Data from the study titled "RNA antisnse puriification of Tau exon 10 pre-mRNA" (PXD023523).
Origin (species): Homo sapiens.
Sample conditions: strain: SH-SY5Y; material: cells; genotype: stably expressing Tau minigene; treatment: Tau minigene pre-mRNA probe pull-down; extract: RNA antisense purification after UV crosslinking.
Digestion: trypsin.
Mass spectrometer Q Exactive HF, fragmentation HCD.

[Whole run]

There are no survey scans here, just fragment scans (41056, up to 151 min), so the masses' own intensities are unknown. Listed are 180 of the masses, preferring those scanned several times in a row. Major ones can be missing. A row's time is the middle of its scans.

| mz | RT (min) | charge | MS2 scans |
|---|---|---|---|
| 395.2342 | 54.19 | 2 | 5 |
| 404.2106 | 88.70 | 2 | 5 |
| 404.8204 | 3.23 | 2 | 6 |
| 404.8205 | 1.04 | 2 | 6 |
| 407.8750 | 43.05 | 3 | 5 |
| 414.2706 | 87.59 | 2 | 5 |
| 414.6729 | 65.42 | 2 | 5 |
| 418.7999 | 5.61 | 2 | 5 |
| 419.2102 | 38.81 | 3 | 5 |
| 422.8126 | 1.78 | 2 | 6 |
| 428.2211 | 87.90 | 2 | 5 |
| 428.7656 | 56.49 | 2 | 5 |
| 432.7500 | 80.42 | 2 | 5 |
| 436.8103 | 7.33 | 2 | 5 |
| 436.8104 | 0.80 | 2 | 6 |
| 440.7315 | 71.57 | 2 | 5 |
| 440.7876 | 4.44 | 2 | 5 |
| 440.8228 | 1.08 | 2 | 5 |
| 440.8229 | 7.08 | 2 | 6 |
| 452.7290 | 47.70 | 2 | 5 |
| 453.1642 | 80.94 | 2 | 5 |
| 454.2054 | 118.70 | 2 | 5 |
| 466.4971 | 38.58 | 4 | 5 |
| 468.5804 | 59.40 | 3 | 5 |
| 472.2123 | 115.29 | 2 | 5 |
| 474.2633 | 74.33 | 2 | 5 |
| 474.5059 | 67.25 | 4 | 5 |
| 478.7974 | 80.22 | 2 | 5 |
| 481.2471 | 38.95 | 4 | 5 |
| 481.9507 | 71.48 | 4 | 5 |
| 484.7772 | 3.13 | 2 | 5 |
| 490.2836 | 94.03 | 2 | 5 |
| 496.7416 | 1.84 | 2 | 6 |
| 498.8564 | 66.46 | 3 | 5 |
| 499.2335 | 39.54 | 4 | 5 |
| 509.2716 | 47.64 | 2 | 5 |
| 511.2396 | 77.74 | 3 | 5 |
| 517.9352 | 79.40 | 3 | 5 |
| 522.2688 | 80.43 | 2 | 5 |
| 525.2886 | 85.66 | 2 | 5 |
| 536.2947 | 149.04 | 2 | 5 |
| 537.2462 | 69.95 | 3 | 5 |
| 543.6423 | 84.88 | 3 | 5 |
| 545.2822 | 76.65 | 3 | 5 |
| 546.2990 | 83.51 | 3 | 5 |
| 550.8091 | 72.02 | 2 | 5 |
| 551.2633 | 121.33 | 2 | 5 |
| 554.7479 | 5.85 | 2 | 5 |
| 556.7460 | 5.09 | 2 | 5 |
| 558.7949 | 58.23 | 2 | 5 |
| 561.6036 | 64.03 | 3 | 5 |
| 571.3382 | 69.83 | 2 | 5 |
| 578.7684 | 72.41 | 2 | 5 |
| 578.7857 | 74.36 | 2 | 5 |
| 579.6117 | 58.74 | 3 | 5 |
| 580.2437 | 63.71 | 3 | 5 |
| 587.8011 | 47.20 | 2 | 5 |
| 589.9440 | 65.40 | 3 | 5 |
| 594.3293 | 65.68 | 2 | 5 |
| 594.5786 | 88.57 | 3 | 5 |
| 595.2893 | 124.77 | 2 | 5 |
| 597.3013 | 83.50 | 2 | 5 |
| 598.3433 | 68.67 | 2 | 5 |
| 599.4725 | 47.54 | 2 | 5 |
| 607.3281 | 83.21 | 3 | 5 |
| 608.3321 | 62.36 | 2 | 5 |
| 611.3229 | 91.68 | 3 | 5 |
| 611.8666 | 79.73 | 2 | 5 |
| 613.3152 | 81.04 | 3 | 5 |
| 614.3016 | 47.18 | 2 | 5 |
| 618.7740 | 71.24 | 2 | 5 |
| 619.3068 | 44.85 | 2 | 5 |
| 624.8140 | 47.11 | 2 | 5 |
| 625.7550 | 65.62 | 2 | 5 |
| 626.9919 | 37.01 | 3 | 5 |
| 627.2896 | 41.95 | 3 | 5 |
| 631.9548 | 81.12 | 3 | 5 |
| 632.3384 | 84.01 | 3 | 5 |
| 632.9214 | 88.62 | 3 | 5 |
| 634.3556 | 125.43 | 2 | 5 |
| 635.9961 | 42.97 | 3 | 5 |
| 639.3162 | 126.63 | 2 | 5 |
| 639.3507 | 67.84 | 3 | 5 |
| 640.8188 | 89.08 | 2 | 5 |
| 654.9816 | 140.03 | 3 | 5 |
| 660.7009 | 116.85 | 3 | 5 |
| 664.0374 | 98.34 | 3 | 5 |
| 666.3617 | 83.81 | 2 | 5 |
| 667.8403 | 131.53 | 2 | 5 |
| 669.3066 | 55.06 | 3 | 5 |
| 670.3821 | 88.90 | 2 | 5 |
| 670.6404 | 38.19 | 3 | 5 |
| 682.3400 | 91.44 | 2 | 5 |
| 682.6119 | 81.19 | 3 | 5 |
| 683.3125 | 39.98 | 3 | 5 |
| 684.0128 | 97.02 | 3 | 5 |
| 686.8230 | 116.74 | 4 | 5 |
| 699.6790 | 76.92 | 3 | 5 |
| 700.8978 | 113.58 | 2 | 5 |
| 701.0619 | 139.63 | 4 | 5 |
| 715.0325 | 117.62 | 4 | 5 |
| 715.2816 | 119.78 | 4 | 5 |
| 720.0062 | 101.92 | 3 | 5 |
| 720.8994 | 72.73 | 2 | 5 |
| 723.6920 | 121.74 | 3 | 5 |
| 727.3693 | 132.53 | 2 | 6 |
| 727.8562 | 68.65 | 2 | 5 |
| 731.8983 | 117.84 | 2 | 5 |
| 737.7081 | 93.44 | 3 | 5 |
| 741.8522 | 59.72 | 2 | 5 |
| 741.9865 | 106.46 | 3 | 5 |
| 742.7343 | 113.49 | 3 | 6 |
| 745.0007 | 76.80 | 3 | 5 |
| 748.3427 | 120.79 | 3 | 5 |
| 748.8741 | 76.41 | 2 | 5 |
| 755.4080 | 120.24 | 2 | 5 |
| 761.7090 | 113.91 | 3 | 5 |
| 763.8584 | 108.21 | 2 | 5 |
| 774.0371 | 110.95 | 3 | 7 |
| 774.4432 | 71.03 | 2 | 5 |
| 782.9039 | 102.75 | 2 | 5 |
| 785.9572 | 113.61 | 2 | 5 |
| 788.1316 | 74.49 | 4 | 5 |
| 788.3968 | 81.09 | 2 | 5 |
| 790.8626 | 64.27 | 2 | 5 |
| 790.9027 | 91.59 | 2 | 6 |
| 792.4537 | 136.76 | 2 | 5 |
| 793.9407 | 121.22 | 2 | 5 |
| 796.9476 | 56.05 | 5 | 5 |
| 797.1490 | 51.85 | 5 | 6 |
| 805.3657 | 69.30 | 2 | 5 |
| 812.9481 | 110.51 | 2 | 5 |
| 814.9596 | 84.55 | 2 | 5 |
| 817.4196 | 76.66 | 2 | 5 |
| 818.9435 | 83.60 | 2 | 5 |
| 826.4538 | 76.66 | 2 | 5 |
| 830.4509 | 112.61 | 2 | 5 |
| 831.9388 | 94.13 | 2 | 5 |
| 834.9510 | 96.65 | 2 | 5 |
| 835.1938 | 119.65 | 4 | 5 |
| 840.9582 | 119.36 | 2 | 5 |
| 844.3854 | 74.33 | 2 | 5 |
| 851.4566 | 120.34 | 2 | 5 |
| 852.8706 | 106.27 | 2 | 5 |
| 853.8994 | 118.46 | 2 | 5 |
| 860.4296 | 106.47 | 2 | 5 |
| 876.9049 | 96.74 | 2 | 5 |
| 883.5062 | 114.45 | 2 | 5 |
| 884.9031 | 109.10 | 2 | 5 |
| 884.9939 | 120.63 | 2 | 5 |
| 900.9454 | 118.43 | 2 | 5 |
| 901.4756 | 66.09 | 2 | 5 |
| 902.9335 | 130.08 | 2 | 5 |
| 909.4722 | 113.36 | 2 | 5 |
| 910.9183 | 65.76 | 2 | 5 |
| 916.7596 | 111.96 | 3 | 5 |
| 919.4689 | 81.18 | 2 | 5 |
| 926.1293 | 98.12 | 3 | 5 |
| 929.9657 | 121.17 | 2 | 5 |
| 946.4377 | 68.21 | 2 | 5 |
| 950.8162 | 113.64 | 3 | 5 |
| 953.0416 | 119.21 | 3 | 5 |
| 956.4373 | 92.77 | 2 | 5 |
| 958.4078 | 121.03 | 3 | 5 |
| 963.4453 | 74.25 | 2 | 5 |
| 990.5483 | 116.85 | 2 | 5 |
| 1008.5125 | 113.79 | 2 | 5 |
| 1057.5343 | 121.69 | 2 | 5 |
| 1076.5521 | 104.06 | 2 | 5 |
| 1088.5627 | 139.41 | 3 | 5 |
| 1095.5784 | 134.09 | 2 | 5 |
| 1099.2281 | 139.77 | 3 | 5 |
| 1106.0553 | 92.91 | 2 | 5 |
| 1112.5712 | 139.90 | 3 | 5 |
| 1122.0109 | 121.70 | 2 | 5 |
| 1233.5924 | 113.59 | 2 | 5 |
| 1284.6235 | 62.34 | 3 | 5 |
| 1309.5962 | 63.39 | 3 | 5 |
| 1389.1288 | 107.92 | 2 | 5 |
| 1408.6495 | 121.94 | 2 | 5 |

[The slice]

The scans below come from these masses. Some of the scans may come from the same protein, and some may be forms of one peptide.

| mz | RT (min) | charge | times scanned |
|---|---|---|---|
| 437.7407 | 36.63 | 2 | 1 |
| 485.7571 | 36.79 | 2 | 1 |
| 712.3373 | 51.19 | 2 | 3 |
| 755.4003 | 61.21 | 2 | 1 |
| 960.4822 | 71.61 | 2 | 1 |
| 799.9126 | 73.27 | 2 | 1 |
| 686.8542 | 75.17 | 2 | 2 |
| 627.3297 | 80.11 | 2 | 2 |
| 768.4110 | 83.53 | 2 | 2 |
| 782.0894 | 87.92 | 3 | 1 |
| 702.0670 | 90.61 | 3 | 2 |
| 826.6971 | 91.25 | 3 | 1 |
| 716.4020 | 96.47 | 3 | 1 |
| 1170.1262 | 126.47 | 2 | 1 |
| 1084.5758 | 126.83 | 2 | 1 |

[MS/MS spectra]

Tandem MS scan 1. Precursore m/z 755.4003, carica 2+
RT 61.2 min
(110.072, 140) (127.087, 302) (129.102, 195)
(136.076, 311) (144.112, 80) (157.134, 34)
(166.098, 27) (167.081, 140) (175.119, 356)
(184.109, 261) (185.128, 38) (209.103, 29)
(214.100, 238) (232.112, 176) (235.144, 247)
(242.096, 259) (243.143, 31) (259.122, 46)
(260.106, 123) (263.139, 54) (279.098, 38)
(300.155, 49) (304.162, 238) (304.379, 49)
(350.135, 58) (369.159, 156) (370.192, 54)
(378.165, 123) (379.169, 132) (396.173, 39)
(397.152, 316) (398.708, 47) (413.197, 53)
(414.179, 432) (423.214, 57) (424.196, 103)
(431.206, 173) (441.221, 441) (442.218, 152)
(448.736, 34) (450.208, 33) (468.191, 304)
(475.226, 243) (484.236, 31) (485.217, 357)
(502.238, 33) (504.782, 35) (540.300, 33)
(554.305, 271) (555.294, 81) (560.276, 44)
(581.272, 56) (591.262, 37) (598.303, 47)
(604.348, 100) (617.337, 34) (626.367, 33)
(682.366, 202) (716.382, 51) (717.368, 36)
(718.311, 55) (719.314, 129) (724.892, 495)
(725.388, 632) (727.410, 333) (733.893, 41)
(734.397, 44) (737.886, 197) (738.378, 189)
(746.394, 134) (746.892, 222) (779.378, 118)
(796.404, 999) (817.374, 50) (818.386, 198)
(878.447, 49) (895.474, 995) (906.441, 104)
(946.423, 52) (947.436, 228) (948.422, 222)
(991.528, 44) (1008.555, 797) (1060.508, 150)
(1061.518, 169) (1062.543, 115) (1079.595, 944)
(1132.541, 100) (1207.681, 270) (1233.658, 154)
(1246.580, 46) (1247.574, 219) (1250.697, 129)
Ions assigned:
| m/z | ion |
|---|---|
| 175.12 | y1 +R |
| 304.16 | y2 +E |
| 441.22 | y3 +H |
| 554.31 | y4 +L |
| 682.37 | y5 +Q |
| 796.40 | y6 +N |
| 398.71 | y6++ |
| 895.47 | y7 +V |
| 1008.56 | y8 +L |
| 504.78 | y8++ |
| 1079.60 | y9 +A |
| 540.30 | y9++ |
| 1250.70 | y10 +K[Carbamyl] |
| 260.11 | b2 +QM |
| 431.21 | b3 +K[Carbamyl] |
| 423.21 | y3-H2O |
| 424.20 | y3-NH3 |
| 779.38 | y6-NH3 |
| 878.45 | y7-NH3 |
| 991.53 | y8-NH3 |
| 1233.66 | y10-NH3 |
| 617.34 | y10-NH3++ |
| 242.10 | b2-H2O |
| 413.20 | b3-H2O |
| 414.18 | b3-NH3 |
| 484.24 | b4-H2O |
| 485.22 | b4-NH3 |
| 598.30 | b5-NH3 |
| 232.11 | a2 |
| 746.39 | precursor-H2O++ |
| 746.89 | precursor-NH3++ |
| 157.13 | int(AL-CO) |
| 185.13 | int(AL) |
| 243.14 | int(K[Carbamyl]A) |
| 110.07 | imm. H |
Peptide call: QMK[Carbamyl]ALVNQLHER (confidence 0.90)

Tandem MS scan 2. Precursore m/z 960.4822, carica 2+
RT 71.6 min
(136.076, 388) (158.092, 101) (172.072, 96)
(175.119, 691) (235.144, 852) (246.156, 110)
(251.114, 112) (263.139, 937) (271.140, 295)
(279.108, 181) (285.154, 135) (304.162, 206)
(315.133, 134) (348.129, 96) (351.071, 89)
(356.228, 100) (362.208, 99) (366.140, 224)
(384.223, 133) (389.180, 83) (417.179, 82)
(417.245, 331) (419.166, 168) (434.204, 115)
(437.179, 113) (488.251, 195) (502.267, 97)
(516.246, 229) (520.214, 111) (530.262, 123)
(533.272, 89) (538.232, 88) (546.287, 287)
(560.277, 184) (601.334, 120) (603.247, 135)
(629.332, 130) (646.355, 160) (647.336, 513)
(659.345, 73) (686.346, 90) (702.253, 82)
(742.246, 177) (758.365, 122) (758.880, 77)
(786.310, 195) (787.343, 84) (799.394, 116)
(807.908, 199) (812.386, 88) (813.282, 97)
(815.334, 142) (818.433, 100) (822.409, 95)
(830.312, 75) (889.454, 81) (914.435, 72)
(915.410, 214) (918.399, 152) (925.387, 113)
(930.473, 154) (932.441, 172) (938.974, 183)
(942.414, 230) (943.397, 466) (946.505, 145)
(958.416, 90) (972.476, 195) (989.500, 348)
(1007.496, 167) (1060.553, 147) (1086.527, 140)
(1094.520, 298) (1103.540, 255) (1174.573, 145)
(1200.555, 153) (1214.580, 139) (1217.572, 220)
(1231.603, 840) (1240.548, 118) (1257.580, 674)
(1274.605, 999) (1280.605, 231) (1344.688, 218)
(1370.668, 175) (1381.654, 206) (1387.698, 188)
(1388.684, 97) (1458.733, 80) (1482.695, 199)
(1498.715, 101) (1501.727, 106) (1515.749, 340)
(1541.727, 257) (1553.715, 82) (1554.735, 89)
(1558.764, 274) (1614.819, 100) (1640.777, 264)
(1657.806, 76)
Ions assigned:
| m/z | ion |
|---|---|
| 175.12 | y1 +R |
| 304.16 | y2 +E |
| 417.25 | y3 +L |
| 546.29 | y4 +E |
| 647.34 | y5 +T |
| 818.43 | y6 +K[Carbamyl] |
| 989.50 | y8 +GN |
| 1103.54 | y9 +N |
| 1217.57 | y10 +N |
| 1274.61 | y11 +G |
| 1387.70 | y12 +L |
| 1501.73 | y13 +N |
| 1558.76 | y14 +G |
| 1657.81 | y15 +V |
| 263.14 | b2 +VY |
| 362.21 | b3 +V |
| 533.27 | b5 +GN |
| 646.36 | b6 +L |
| 158.09 | y1-NH3 |
| 972.48 | y8-NH3 |
| 1086.53 | y9-NH3 |
| 1200.56 | y10-NH3 |
| 1257.58 | y11-NH3 |
| 1370.67 | y12-NH3 |
| 1541.73 | y14-NH3 |
| 1640.78 | y15-NH3 |
| 516.25 | b5-NH3 |
| 629.33 | b6-NH3 |
| 686.35 | b7-NH3 |
| 914.44 | b9-NH3 |
| 235.14 | a2 |
| 172.07 | int(GN) |
| 271.14 | int(VGN) |
| 285.15 | int(GNL) |
| 384.22 | int(VGNL) |
| 434.20 | int(YVGN) |
| 136.08 | imm. Y |
Peptide call: VYVGNLGNNGNK[Carbamyl]TELER (confidence 0.90)

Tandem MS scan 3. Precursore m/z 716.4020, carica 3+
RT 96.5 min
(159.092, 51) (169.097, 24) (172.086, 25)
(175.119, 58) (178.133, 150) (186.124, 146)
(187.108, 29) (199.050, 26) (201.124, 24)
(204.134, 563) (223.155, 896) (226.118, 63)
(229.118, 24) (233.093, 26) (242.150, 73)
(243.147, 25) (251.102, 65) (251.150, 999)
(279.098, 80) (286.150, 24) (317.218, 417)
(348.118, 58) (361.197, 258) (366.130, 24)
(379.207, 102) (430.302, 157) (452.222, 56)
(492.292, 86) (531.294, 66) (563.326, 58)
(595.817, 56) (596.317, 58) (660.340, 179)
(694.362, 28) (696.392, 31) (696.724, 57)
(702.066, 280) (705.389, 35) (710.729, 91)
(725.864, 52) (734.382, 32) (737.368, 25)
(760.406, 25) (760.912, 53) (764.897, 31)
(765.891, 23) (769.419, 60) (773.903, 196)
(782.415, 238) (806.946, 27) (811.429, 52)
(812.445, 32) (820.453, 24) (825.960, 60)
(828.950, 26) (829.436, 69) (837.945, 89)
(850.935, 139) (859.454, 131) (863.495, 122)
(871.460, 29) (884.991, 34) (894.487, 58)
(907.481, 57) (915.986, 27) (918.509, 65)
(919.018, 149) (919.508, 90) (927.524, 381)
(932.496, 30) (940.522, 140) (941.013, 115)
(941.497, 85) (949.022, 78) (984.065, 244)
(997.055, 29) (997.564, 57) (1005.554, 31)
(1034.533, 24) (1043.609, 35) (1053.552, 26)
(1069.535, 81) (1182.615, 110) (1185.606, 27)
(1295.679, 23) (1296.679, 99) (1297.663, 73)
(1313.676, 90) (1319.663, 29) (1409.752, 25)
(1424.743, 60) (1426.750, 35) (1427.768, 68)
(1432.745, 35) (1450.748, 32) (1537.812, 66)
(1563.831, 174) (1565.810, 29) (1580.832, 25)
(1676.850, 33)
Ions assigned:
| m/z | ion |
|---|---|
| 204.13 | y2 +GK |
| 317.22 | y3 +L |
| 430.30 | y4 +L |
| 884.99 | y15++ |
| 949.02 | y16++ +Q |
| 1005.55 | y17++ +L |
| 251.15 | b2 +HL |
| 379.21 | b3 +Q |
| 492.29 | b4 +L |
| 563.33 | b5 +A |
| 531.29 | b9++ |
| 595.82 | b10++ +E |
| 1319.66 | b11 +E |
| 660.34 | b11++ |
| 1432.75 | b12 +L |
| 773.90 | b13++ +N |
| 859.45 | b14++ +K[Carbamyl] |
| 915.99 | b15++ +L |
| 186.12 | y2-H2O |
| 187.11 | y2-NH3 |
| 1297.66 | y11-H2O |
| 940.52 | y16-NH3++ |
| 997.06 | y17-NH3++ |
| 361.20 | b3-H2O |
| 764.90 | b13-H2O++ |
| 850.94 | b14-NH3++ |
| 907.48 | b15-NH3++ |
| 223.16 | a2 |
| 710.73 | precursor-NH3+++ |
| 242.15 | int(LQ) |
| 286.15 | int(NK[Carbamyl]) |
| 596.32 | b10++ isotope |
| 997.56 | y17-NH3++ isotope |
Peptide call: HLQLAIRNDEELNK[Carbamyl]LLGK (confidence 0.90)

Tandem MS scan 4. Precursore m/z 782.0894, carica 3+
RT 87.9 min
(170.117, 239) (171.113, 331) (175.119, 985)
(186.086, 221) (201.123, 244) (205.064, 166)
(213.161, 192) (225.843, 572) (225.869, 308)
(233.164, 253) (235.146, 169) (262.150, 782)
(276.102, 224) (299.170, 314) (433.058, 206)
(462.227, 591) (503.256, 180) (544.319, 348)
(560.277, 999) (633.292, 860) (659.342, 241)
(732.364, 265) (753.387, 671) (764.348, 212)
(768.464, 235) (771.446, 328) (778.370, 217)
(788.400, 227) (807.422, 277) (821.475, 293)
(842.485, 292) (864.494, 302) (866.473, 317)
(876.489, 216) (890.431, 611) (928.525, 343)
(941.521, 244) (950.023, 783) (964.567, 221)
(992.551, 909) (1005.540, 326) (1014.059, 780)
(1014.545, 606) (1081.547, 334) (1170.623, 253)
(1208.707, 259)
Ions assigned:
| m/z | ion |
|---|---|
| 175.12 | y1 +R |
| 544.32 | y5 |
| 771.45 | y8 +GAV |
| 842.49 | y9 +A |
| 1208.71 | y13 |
| 876.49 | y17++ |
| 950.02 | y18++ +F |
| 1014.06 | y20++ +GA |
| 171.11 | b2 +VA |
| 941.52 | y18-NH3++ |
| 1005.54 | y20-NH3++ |
| 276.10 | int(AM[Oxidation]G) |
| 299.17 | int(VAAG) |
Peptide call: VAM[Oxidation]GAFDK[Carbamyl]TRPVVAAGAVGLAQR (confidence 0.40)

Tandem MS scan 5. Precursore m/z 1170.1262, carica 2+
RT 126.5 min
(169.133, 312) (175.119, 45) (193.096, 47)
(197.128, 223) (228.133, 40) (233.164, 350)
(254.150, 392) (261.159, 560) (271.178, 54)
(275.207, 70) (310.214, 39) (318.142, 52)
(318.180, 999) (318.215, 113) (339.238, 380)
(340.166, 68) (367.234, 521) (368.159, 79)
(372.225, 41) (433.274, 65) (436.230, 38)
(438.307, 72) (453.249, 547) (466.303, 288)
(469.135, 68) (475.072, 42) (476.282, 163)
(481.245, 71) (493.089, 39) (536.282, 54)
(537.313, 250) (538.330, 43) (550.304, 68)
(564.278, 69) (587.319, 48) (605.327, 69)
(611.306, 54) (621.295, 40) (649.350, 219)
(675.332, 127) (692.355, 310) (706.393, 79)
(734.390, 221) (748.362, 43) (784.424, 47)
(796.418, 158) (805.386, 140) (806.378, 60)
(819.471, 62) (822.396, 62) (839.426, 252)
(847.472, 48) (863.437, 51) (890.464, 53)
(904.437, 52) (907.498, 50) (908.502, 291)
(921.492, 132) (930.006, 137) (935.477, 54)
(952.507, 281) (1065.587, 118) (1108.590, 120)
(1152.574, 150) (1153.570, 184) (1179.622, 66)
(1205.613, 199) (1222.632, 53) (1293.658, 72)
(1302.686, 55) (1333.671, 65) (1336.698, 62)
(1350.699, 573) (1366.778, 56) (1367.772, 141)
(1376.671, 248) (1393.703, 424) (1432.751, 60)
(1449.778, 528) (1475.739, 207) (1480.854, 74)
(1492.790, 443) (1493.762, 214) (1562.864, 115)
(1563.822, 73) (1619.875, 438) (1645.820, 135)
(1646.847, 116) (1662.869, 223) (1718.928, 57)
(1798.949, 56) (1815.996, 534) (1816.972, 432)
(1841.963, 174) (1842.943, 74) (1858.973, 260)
Ions assigned:
| m/z | ion |
|---|---|
| 318.22 | y2 +K[Carbamyl]K |
| 476.28 | y4 +SA |
| 605.33 | y5 +E |
| 692.36 | y6 +S |
| 839.43 | y7 +F |
| 952.51 | y8 +L |
| 1108.59 | y10 +GV |
| 1222.63 | y11 +N |
| 1336.70 | y12 +N |
| 1393.70 | y13 +G |
| 1492.79 | y14 +V |
| 1662.87 | y16 +GI |
| 1858.97 | y18 +PV |
| 930.01 | y18++ |
| 261.16 | b2 +IF |
| 318.18 | b3 +G |
| 481.25 | b4 +Y |
| 734.39 | b7 +PVG |
| 847.47 | b8 +I |
| 372.23 | y3-NH3 |
| 587.32 | y5-H2O |
| 675.33 | y6-NH3 |
| 822.40 | y7-NH3 |
| 935.48 | y8-NH3 |
| 1205.61 | y11-NH3 |
| 1376.67 | y13-NH3 |
| 1475.74 | y14-NH3 |
| 1841.96 | y18-NH3 |
| 921.49 | y18-NH3++ |
| 233.16 | a2 |
| 453.25 | a4 |
| 706.39 | a7 |
| 819.47 | a8 |
| 254.15 | int(PVG) |
| 318.14 | int(GYP) |
| 367.23 | int(PVGI) |
| 368.16 | int(FGY) |
| 466.30 | int(PVGIV) |
Peptide call: IFGYPVGIVGNNGVLFSESAK[Carbamyl]K (confidence 0.85)

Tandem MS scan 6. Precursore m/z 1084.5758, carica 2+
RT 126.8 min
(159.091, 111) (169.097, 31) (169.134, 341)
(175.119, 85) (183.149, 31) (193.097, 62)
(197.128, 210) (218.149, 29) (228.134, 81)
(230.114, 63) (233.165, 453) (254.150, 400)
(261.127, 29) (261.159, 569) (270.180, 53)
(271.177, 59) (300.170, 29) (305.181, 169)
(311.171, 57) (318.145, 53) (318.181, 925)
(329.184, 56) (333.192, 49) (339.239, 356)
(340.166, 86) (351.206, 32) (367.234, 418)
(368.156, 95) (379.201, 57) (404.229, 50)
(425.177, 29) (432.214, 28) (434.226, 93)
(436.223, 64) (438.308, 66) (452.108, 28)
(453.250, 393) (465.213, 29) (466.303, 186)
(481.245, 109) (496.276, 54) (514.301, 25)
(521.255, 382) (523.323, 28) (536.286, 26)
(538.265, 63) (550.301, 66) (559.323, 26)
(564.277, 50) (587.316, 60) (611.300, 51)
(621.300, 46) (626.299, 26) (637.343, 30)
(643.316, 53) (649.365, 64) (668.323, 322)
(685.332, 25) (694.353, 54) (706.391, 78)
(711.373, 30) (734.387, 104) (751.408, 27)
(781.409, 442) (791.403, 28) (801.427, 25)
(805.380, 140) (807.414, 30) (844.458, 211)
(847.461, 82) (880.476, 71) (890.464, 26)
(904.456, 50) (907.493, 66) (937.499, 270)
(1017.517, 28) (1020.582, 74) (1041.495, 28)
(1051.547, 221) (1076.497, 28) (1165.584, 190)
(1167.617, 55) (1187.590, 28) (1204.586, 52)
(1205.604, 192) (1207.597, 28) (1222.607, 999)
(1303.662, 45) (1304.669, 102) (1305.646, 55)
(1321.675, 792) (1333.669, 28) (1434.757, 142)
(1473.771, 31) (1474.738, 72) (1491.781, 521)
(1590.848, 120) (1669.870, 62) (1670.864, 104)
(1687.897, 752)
Compared with scan 5, this peptide measures about 171.10 Da lighter. Shared peaks include that scan's b2, b3, b4 and b7. Moved by the same mass: scan 5's y4 to 305.18 (y3 here), y5 to 434.23 (y4 here), y6 to 521.26 (y5 here), y7 to 668.32 (y6 here), y8 to 781.41 (y7 here).
Ions assigned:
| m/z | ion |
|---|---|
| 218.15 | y2 +AK |
| 305.18 | y3 +S |
| 434.23 | y4 +E |
| 521.26 | y5 +S |
| 668.32 | y6 +F |
| 781.41 | y7 +L |
| 880.48 | y8 +V |
| 937.50 | y9 +G |
| 1051.55 | y10 +N |
| 1165.58 | y11 +N |
| 1222.61 | y12 +G |
| 1321.68 | y13 +V |
| 1434.76 | y14 +I |
| 1491.78 | y15 +G |
| 1590.85 | y16 +V |
| 1687.90 | y17 +P |
| 844.46 | y17++ |
| 261.16 | b2 +IF |
| 318.18 | b3 +G |
| 481.25 | b4 +Y |
| 734.39 | b7 +PVG |
| 1204.59 | y12-H2O |
| 1303.66 | y13-H2O |
| 1473.77 | y15-H2O |
| 1670.86 | y17-NH3 |
| 300.17 | b3-H2O |
| 233.17 | a2 |
| 453.25 | a4 |
| 706.39 | a7 |
| 169.13 | int(PV-CO) |
| 197.13 | int(PV) |
| 254.15 | int(PVG) |
| 270.18 | int(VGI) |
| 318.15 | int(GYP) |
| 367.23 | int(PVGI) |
| 465.21 | int(FGYP) |
| 466.30 | int(PVGIV) |
| 523.32 | int(PVGIVG) |
Peptide call: IFGYPVGIVGNNGVLFSESAK (confidence 0.99)

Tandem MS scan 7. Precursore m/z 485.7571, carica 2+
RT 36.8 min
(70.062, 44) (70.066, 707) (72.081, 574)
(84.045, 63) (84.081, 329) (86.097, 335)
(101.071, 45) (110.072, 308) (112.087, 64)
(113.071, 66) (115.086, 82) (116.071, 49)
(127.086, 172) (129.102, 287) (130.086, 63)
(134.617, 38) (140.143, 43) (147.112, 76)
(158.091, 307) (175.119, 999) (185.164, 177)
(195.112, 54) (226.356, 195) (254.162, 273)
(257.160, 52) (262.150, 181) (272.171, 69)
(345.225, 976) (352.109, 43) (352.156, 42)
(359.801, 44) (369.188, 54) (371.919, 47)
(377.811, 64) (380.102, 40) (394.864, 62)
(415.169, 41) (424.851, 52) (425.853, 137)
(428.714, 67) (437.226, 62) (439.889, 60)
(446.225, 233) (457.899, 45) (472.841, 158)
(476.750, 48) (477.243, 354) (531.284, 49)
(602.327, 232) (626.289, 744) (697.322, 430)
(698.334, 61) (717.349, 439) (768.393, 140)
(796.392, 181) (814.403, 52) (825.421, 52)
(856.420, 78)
Ions assigned:
| m/z | ion |
|---|---|
| 175.12 | y1 +R |
| 345.23 | y3 +AV |
| 531.28 | y5 +AD |
| 602.33 | y6 +A |
| 717.35 | y7 +D |
| 437.23 | y8++ +R |
| 254.16 | b2 +PR |
| 369.19 | b3 +D |
| 626.29 | b6 +AAD |
| 697.32 | b7 +A |
| 796.39 | b8 +V |
| 158.09 | y1-NH3 |
| 257.16 | y2-NH3 |
| 856.42 | y8-NH3 |
| 428.71 | y8-NH3++ |
| 352.16 | b3-NH3 |
| 768.39 | a8 |
| 476.75 | precursor-H2O++ |
| 477.24 | precursor-NH3++ |
| 70.07 | imm. P |
| 72.08 | imm. V |
| 112.09 | imm. R-NH3 |
Peptide call: PRDAADAVR (confidence 0.99)

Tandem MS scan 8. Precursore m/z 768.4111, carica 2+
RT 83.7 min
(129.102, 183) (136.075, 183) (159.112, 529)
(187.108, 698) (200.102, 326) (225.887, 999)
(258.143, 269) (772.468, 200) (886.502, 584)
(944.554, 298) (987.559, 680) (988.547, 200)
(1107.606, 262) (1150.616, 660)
Ions assigned:
| m/z | ion |
|---|---|
| 772.47 | y6 |
| 886.50 | y8 +GG |
| 987.56 | y9 +T |
| 1150.62 | y10 +Y |
| 187.11 | b2 +SV |
| 258.14 | b3 +A |
| 159.11 | a2 |
| 200.10 | int(AQ) |
| 136.08 | imm. Y |
Peptide call: SVAQYTGGIAK[Carbamyl]LER (confidence 0.35)

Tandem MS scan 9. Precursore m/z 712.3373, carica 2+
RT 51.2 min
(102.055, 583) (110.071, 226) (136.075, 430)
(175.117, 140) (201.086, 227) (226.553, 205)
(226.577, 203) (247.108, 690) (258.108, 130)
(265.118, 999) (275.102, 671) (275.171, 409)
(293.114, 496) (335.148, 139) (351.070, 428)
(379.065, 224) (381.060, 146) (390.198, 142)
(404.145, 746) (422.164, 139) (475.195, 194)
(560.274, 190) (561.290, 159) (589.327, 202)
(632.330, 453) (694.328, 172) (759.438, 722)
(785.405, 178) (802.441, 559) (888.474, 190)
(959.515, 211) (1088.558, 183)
Ions assigned: none
Peptide call: unknown

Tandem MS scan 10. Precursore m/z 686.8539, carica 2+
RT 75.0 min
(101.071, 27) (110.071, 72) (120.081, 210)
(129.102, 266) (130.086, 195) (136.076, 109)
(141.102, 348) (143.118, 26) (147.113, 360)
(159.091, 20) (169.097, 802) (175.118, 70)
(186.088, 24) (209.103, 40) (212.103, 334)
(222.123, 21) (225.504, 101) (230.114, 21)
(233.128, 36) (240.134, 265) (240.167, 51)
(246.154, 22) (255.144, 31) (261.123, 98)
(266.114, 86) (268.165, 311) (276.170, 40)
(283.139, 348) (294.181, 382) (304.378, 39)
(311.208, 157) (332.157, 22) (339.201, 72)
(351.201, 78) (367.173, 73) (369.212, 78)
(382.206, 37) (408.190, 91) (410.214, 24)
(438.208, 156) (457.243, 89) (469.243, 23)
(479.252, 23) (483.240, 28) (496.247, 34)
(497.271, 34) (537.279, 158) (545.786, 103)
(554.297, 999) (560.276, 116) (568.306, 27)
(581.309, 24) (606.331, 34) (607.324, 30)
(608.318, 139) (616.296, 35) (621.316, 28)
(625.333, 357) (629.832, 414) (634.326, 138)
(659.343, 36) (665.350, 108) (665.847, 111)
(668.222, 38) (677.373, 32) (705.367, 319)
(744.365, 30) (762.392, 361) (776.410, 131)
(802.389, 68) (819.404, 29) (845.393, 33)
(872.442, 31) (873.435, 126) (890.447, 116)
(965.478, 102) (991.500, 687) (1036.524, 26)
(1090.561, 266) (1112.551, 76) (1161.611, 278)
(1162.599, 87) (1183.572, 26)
Ions assigned: none
Peptide call: unassigned

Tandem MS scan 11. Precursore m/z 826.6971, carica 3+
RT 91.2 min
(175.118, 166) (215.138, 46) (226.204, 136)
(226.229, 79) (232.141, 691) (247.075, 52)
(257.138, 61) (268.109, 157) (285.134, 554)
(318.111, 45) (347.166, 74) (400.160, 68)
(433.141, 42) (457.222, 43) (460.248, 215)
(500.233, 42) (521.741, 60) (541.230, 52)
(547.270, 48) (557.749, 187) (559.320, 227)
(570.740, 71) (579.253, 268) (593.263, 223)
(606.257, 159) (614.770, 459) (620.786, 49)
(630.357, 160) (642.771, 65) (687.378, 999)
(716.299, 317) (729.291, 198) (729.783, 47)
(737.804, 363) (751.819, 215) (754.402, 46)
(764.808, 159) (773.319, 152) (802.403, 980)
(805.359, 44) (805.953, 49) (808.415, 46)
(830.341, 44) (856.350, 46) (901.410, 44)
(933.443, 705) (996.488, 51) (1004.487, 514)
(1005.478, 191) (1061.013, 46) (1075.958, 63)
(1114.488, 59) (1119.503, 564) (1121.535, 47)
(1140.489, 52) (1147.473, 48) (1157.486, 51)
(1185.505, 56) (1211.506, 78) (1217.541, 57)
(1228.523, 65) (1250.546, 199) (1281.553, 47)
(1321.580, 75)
Ions assigned:
| m/z | ion |
|---|---|
| 175.12 | y1 +R |
| 232.14 | y2 +G |
| 347.17 | y3 +D |
| 460.25 | y4 +L |
| 559.32 | y5 +V |
| 630.36 | y6 +A |
| 687.38 | y7 +G |
| 802.40 | y8 +D |
| 933.44 | y9 +M |
| 1004.49 | y10 +A |
| 1119.50 | y11 +D |
| 1250.55 | y12 +M |
| 1321.58 | y13 +A |
| 285.13 | b2 +FH |
| 400.16 | b3 +D |
| 457.22 | b7++ |
| 521.74 | b8++ +E |
| 1157.49 | b9 +D |
| 579.25 | b9++ |
| 1228.52 | b10 +A |
| 614.77 | b10++ |
| 737.80 | b12++ +MD |
| 773.32 | b13++ +A |
| 570.74 | b9-NH3++ |
| 1211.51 | b10-NH3 |
| 606.26 | b10-NH3++ |
| 729.29 | b12-NH3++ |
| 764.81 | b13-NH3++ |
| 830.34 | b14-NH3++ |
| 257.14 | a2 |
| 247.08 | int(MD) |
| 318.11 | int(DAM) |
| 433.14 | int(DAMD) |
Peptide call: FHDK[Carbamyl]RDAEDAMDAMDGAVLDGR (confidence 0.85)

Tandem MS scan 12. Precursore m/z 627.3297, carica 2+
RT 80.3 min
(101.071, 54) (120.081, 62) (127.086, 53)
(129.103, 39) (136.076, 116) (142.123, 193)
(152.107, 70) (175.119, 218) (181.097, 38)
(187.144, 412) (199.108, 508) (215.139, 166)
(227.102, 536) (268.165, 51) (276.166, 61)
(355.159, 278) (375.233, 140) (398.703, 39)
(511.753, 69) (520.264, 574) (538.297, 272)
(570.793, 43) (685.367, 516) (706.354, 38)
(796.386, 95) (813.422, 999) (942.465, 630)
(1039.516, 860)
Ions assigned:
| m/z | ion |
|---|---|
| 175.12 | y1 +R |
| 276.17 | y2 +T |
| 375.23 | y3 +V |
| 538.30 | y4 +Y |
| 685.37 | y5 +F |
| 813.42 | y6 +Q |
| 942.47 | y7 +E |
| 1039.52 | y8 +P |
| 520.26 | y8++ |
| 570.79 | y9++ +T |
| 215.14 | b2 +LT |
| 398.70 | y6-NH3++ |
| 511.75 | y8-NH3++ |
| 187.14 | a2 |
| 181.10 | int(TP-H2O) |
| 199.11 | int(TP) |
| 227.10 | int(PE) |
| 355.16 | int(PEQ) |
| 101.07 | imm. Q |
| 120.08 | imm. F |
| 136.08 | imm. Y |
Peptide call: LTPEQFYVTR (confidence 0.99)

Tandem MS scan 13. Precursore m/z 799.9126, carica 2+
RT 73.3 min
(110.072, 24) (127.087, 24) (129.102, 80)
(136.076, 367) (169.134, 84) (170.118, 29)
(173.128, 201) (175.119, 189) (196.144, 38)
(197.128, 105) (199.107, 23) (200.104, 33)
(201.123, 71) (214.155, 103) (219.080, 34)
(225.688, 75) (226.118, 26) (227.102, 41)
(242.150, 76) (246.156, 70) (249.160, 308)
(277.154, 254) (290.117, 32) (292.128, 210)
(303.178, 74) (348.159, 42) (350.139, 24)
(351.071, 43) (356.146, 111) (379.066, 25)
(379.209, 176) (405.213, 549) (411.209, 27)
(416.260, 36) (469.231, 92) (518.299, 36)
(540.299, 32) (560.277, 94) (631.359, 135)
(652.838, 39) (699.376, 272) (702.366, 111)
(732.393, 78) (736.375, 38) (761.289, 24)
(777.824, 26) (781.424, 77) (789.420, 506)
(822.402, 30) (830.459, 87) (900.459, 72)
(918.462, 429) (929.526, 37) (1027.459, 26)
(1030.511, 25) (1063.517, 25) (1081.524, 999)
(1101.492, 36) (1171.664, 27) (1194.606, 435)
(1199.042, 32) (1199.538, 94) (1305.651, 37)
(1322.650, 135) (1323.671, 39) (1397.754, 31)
Ions assigned:
| m/z | ion |
|---|---|
| 175.12 | y1 +R |
| 303.18 | y2 +Q |
| 416.26 | y3 +I |
| 631.36 | y5 +SQ |
| 732.39 | y6 +T |
| 789.42 | y7 +G |
| 918.46 | y8 +E |
| 1081.52 | y9 +Y |
| 1194.61 | y10 +I |
| 277.15 | b2 +IY |
| 405.21 | b3 +Q |
| 518.30 | b4 +I |
| 900.46 | y8-H2O |
| 1063.52 | y9-H2O |
| 1305.65 | y11-NH3 |
| 652.84 | y11-H2O++ |
| 249.16 | a2 |
| 214.16 | int(QI-CO) |
| 242.15 | int(QI) |
| 292.13 | int(YQ) |
| 136.08 | imm. Y |
Peptide call: IYQIYEGTSQIQR (confidence 0.99)

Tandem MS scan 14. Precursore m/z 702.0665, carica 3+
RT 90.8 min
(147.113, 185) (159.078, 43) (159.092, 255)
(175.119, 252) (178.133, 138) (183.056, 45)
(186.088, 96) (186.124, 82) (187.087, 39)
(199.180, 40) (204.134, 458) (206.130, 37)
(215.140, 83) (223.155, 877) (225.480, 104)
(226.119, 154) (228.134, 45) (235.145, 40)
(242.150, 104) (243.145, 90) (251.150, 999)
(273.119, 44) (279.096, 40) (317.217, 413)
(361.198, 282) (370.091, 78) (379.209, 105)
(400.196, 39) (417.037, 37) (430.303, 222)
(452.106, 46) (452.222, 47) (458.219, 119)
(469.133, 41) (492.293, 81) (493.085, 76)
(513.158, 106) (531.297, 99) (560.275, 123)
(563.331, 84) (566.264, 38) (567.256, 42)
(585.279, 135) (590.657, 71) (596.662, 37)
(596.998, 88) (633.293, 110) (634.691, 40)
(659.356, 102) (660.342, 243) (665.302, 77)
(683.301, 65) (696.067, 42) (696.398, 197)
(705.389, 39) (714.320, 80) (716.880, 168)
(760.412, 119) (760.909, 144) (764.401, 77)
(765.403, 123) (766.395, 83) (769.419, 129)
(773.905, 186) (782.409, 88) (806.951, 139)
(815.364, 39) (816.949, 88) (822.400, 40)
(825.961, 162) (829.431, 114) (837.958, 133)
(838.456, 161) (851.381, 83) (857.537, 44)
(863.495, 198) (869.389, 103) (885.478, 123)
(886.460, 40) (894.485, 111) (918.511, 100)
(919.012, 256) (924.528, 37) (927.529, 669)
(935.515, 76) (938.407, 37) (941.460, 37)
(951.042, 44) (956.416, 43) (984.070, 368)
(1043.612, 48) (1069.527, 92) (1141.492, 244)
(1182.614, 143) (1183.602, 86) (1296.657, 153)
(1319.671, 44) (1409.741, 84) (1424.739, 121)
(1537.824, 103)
Against scan 3, the neutral mass is about 43.01 Da lighter. Shared peaks include scan 3's b5, b9++, b11, b11++, b13++, y2, y3 and y4. Shifted by that mass, divided by the ion's charge: scan 3's b14++ to 837.96, b15++ to 894.49, y15++ to 863.50, y16++ to 927.53, y17++ to 984.07.
Ions assigned:
| m/z | ion |
|---|---|
| 147.11 | y1 +K |
| 204.13 | y2 +G |
| 317.22 | y3 +L |
| 430.30 | y4 +L |
| 1043.61 | y9 |
| 806.95 | y14++ |
| 863.50 | y15++ +L |
| 927.53 | y16++ +Q |
| 984.07 | y17++ +L |
| 251.15 | b2 +HL |
| 379.21 | b3 +Q |
| 492.29 | b4 +L |
| 563.33 | b5 +A |
| 531.30 | b9++ |
| 1319.67 | b11 +EE |
| 660.34 | b11++ |
| 716.88 | b12++ +L |
| 773.91 | b13++ +N |
| 837.96 | b14++ +K |
| 894.49 | b15++ +L |
| 951.04 | b16++ +L |
| 186.12 | y2-H2O |
| 918.51 | y16-H2O++ |
| 919.01 | y16-NH3++ |
| 361.20 | b3-H2O |
| 829.43 | b14-NH3++ |
| 885.48 | b15-H2O++ |
| 223.16 | a2 |
| 696.07 | precursor-H2O+++ |
| 696.40 | precursor-NH3+++ |
| 228.13 | int(LN) |
| 242.15 | int(LQ) |
| 243.15 | int(NK) |
| 838.46 | b14++ isotope |
Peptide call: HLQLAIRNDEELNKLLGK (confidence 0.99)

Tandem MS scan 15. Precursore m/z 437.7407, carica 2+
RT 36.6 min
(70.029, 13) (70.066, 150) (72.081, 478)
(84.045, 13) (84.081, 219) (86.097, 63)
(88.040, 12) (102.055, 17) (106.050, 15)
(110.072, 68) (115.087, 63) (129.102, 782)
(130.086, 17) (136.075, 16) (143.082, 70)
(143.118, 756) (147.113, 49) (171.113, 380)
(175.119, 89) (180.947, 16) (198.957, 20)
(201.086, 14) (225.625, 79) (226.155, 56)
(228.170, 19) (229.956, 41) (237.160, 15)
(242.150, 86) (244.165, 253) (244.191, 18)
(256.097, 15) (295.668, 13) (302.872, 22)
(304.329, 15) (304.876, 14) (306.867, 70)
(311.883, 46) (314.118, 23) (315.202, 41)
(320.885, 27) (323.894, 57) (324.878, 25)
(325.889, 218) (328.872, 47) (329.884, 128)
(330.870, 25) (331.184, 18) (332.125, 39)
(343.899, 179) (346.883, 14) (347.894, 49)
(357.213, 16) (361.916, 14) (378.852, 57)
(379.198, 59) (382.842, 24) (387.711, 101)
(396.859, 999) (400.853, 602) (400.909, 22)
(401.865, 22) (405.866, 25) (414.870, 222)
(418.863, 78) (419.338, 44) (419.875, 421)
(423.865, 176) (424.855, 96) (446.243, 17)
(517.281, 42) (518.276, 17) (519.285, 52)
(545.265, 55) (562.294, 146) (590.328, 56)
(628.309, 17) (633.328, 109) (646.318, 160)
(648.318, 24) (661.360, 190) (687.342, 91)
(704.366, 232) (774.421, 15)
Ions assigned:
| m/z | ion |
|---|---|
| 175.12 | y1 +R |
| 562.29 | y4 +SK[Carbamyl]E |
| 633.33 | y5 +A |
| 704.37 | y6 +A |
| 171.11 | b2 +AV |
| 242.15 | b3 +A |
| 545.27 | y4-NH3 |
| 687.34 | y6-NH3 |
| 143.12 | a2 |
| 72.08 | imm. V |
| 84.05 | imm. E-H2O |
| 102.06 | imm. E |
Peptide call: AVAASK[Carbamyl]ER (confidence 0.90)

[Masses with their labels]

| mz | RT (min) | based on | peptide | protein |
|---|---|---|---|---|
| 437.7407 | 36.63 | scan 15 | AVAASK[Carbamyl]ER | H1-2 (or a close relative) |
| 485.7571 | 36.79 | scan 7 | PRDAADAVR | SRSF3 |
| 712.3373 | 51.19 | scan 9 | no label | - |
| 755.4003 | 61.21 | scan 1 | QMK[Carbamyl]ALVNQLHER | MCCC2 |
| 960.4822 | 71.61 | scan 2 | VYVGNLGNNGNK[Carbamyl]TELER | SRSF3 |
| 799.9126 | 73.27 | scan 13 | IYQIYEGTSQIQR | ACADM |
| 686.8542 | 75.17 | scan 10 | no label | - |
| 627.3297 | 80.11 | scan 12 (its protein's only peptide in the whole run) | LTPEQFYVTR | MSRB2 (rests on one peptide) |
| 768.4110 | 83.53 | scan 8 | SVAQYTGGIAK[Carbamyl]LER (only a guess) | PMPCA, if the peptide is right |
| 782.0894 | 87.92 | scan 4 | VAM[Oxidation]GAFDK[Carbamyl]TRPVVAAGAVGLAQR (only a guess) | ACADM, if the peptide is right |
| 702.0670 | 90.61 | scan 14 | HLQLAIRNDEELNKLLGK | H2AC18 (or a close relative) |
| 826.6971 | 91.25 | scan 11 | FHDK[Carbamyl]RDAEDAMDAMDGAVLDGR | SRSF2 |
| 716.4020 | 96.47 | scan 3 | HLQLAIRNDEELNK[Carbamyl]LLGK | H2AC18 (or a close relative) |
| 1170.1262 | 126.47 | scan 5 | IFGYPVGIVGNNGVLFSESAK[Carbamyl]K | MCCC2 |
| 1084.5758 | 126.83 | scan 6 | IFGYPVGIVGNNGVLFSESAK | MCCC2 |

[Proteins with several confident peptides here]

- Scans 1, 5 and 6: 3 peptides of Methylcrotonoyl-CoA carboxylase beta chain, mitochondrial (MCCC2, Q9HCC0). These scans cover residues 48-59 and 362-383 of its 563 residues.
- Scans 2 and 7: 2 peptides of Serine/arginine-rich splicing factor 3 (SRSF3, P84103). These scans cover residues 12-28 and 56-64 of its 164 residues.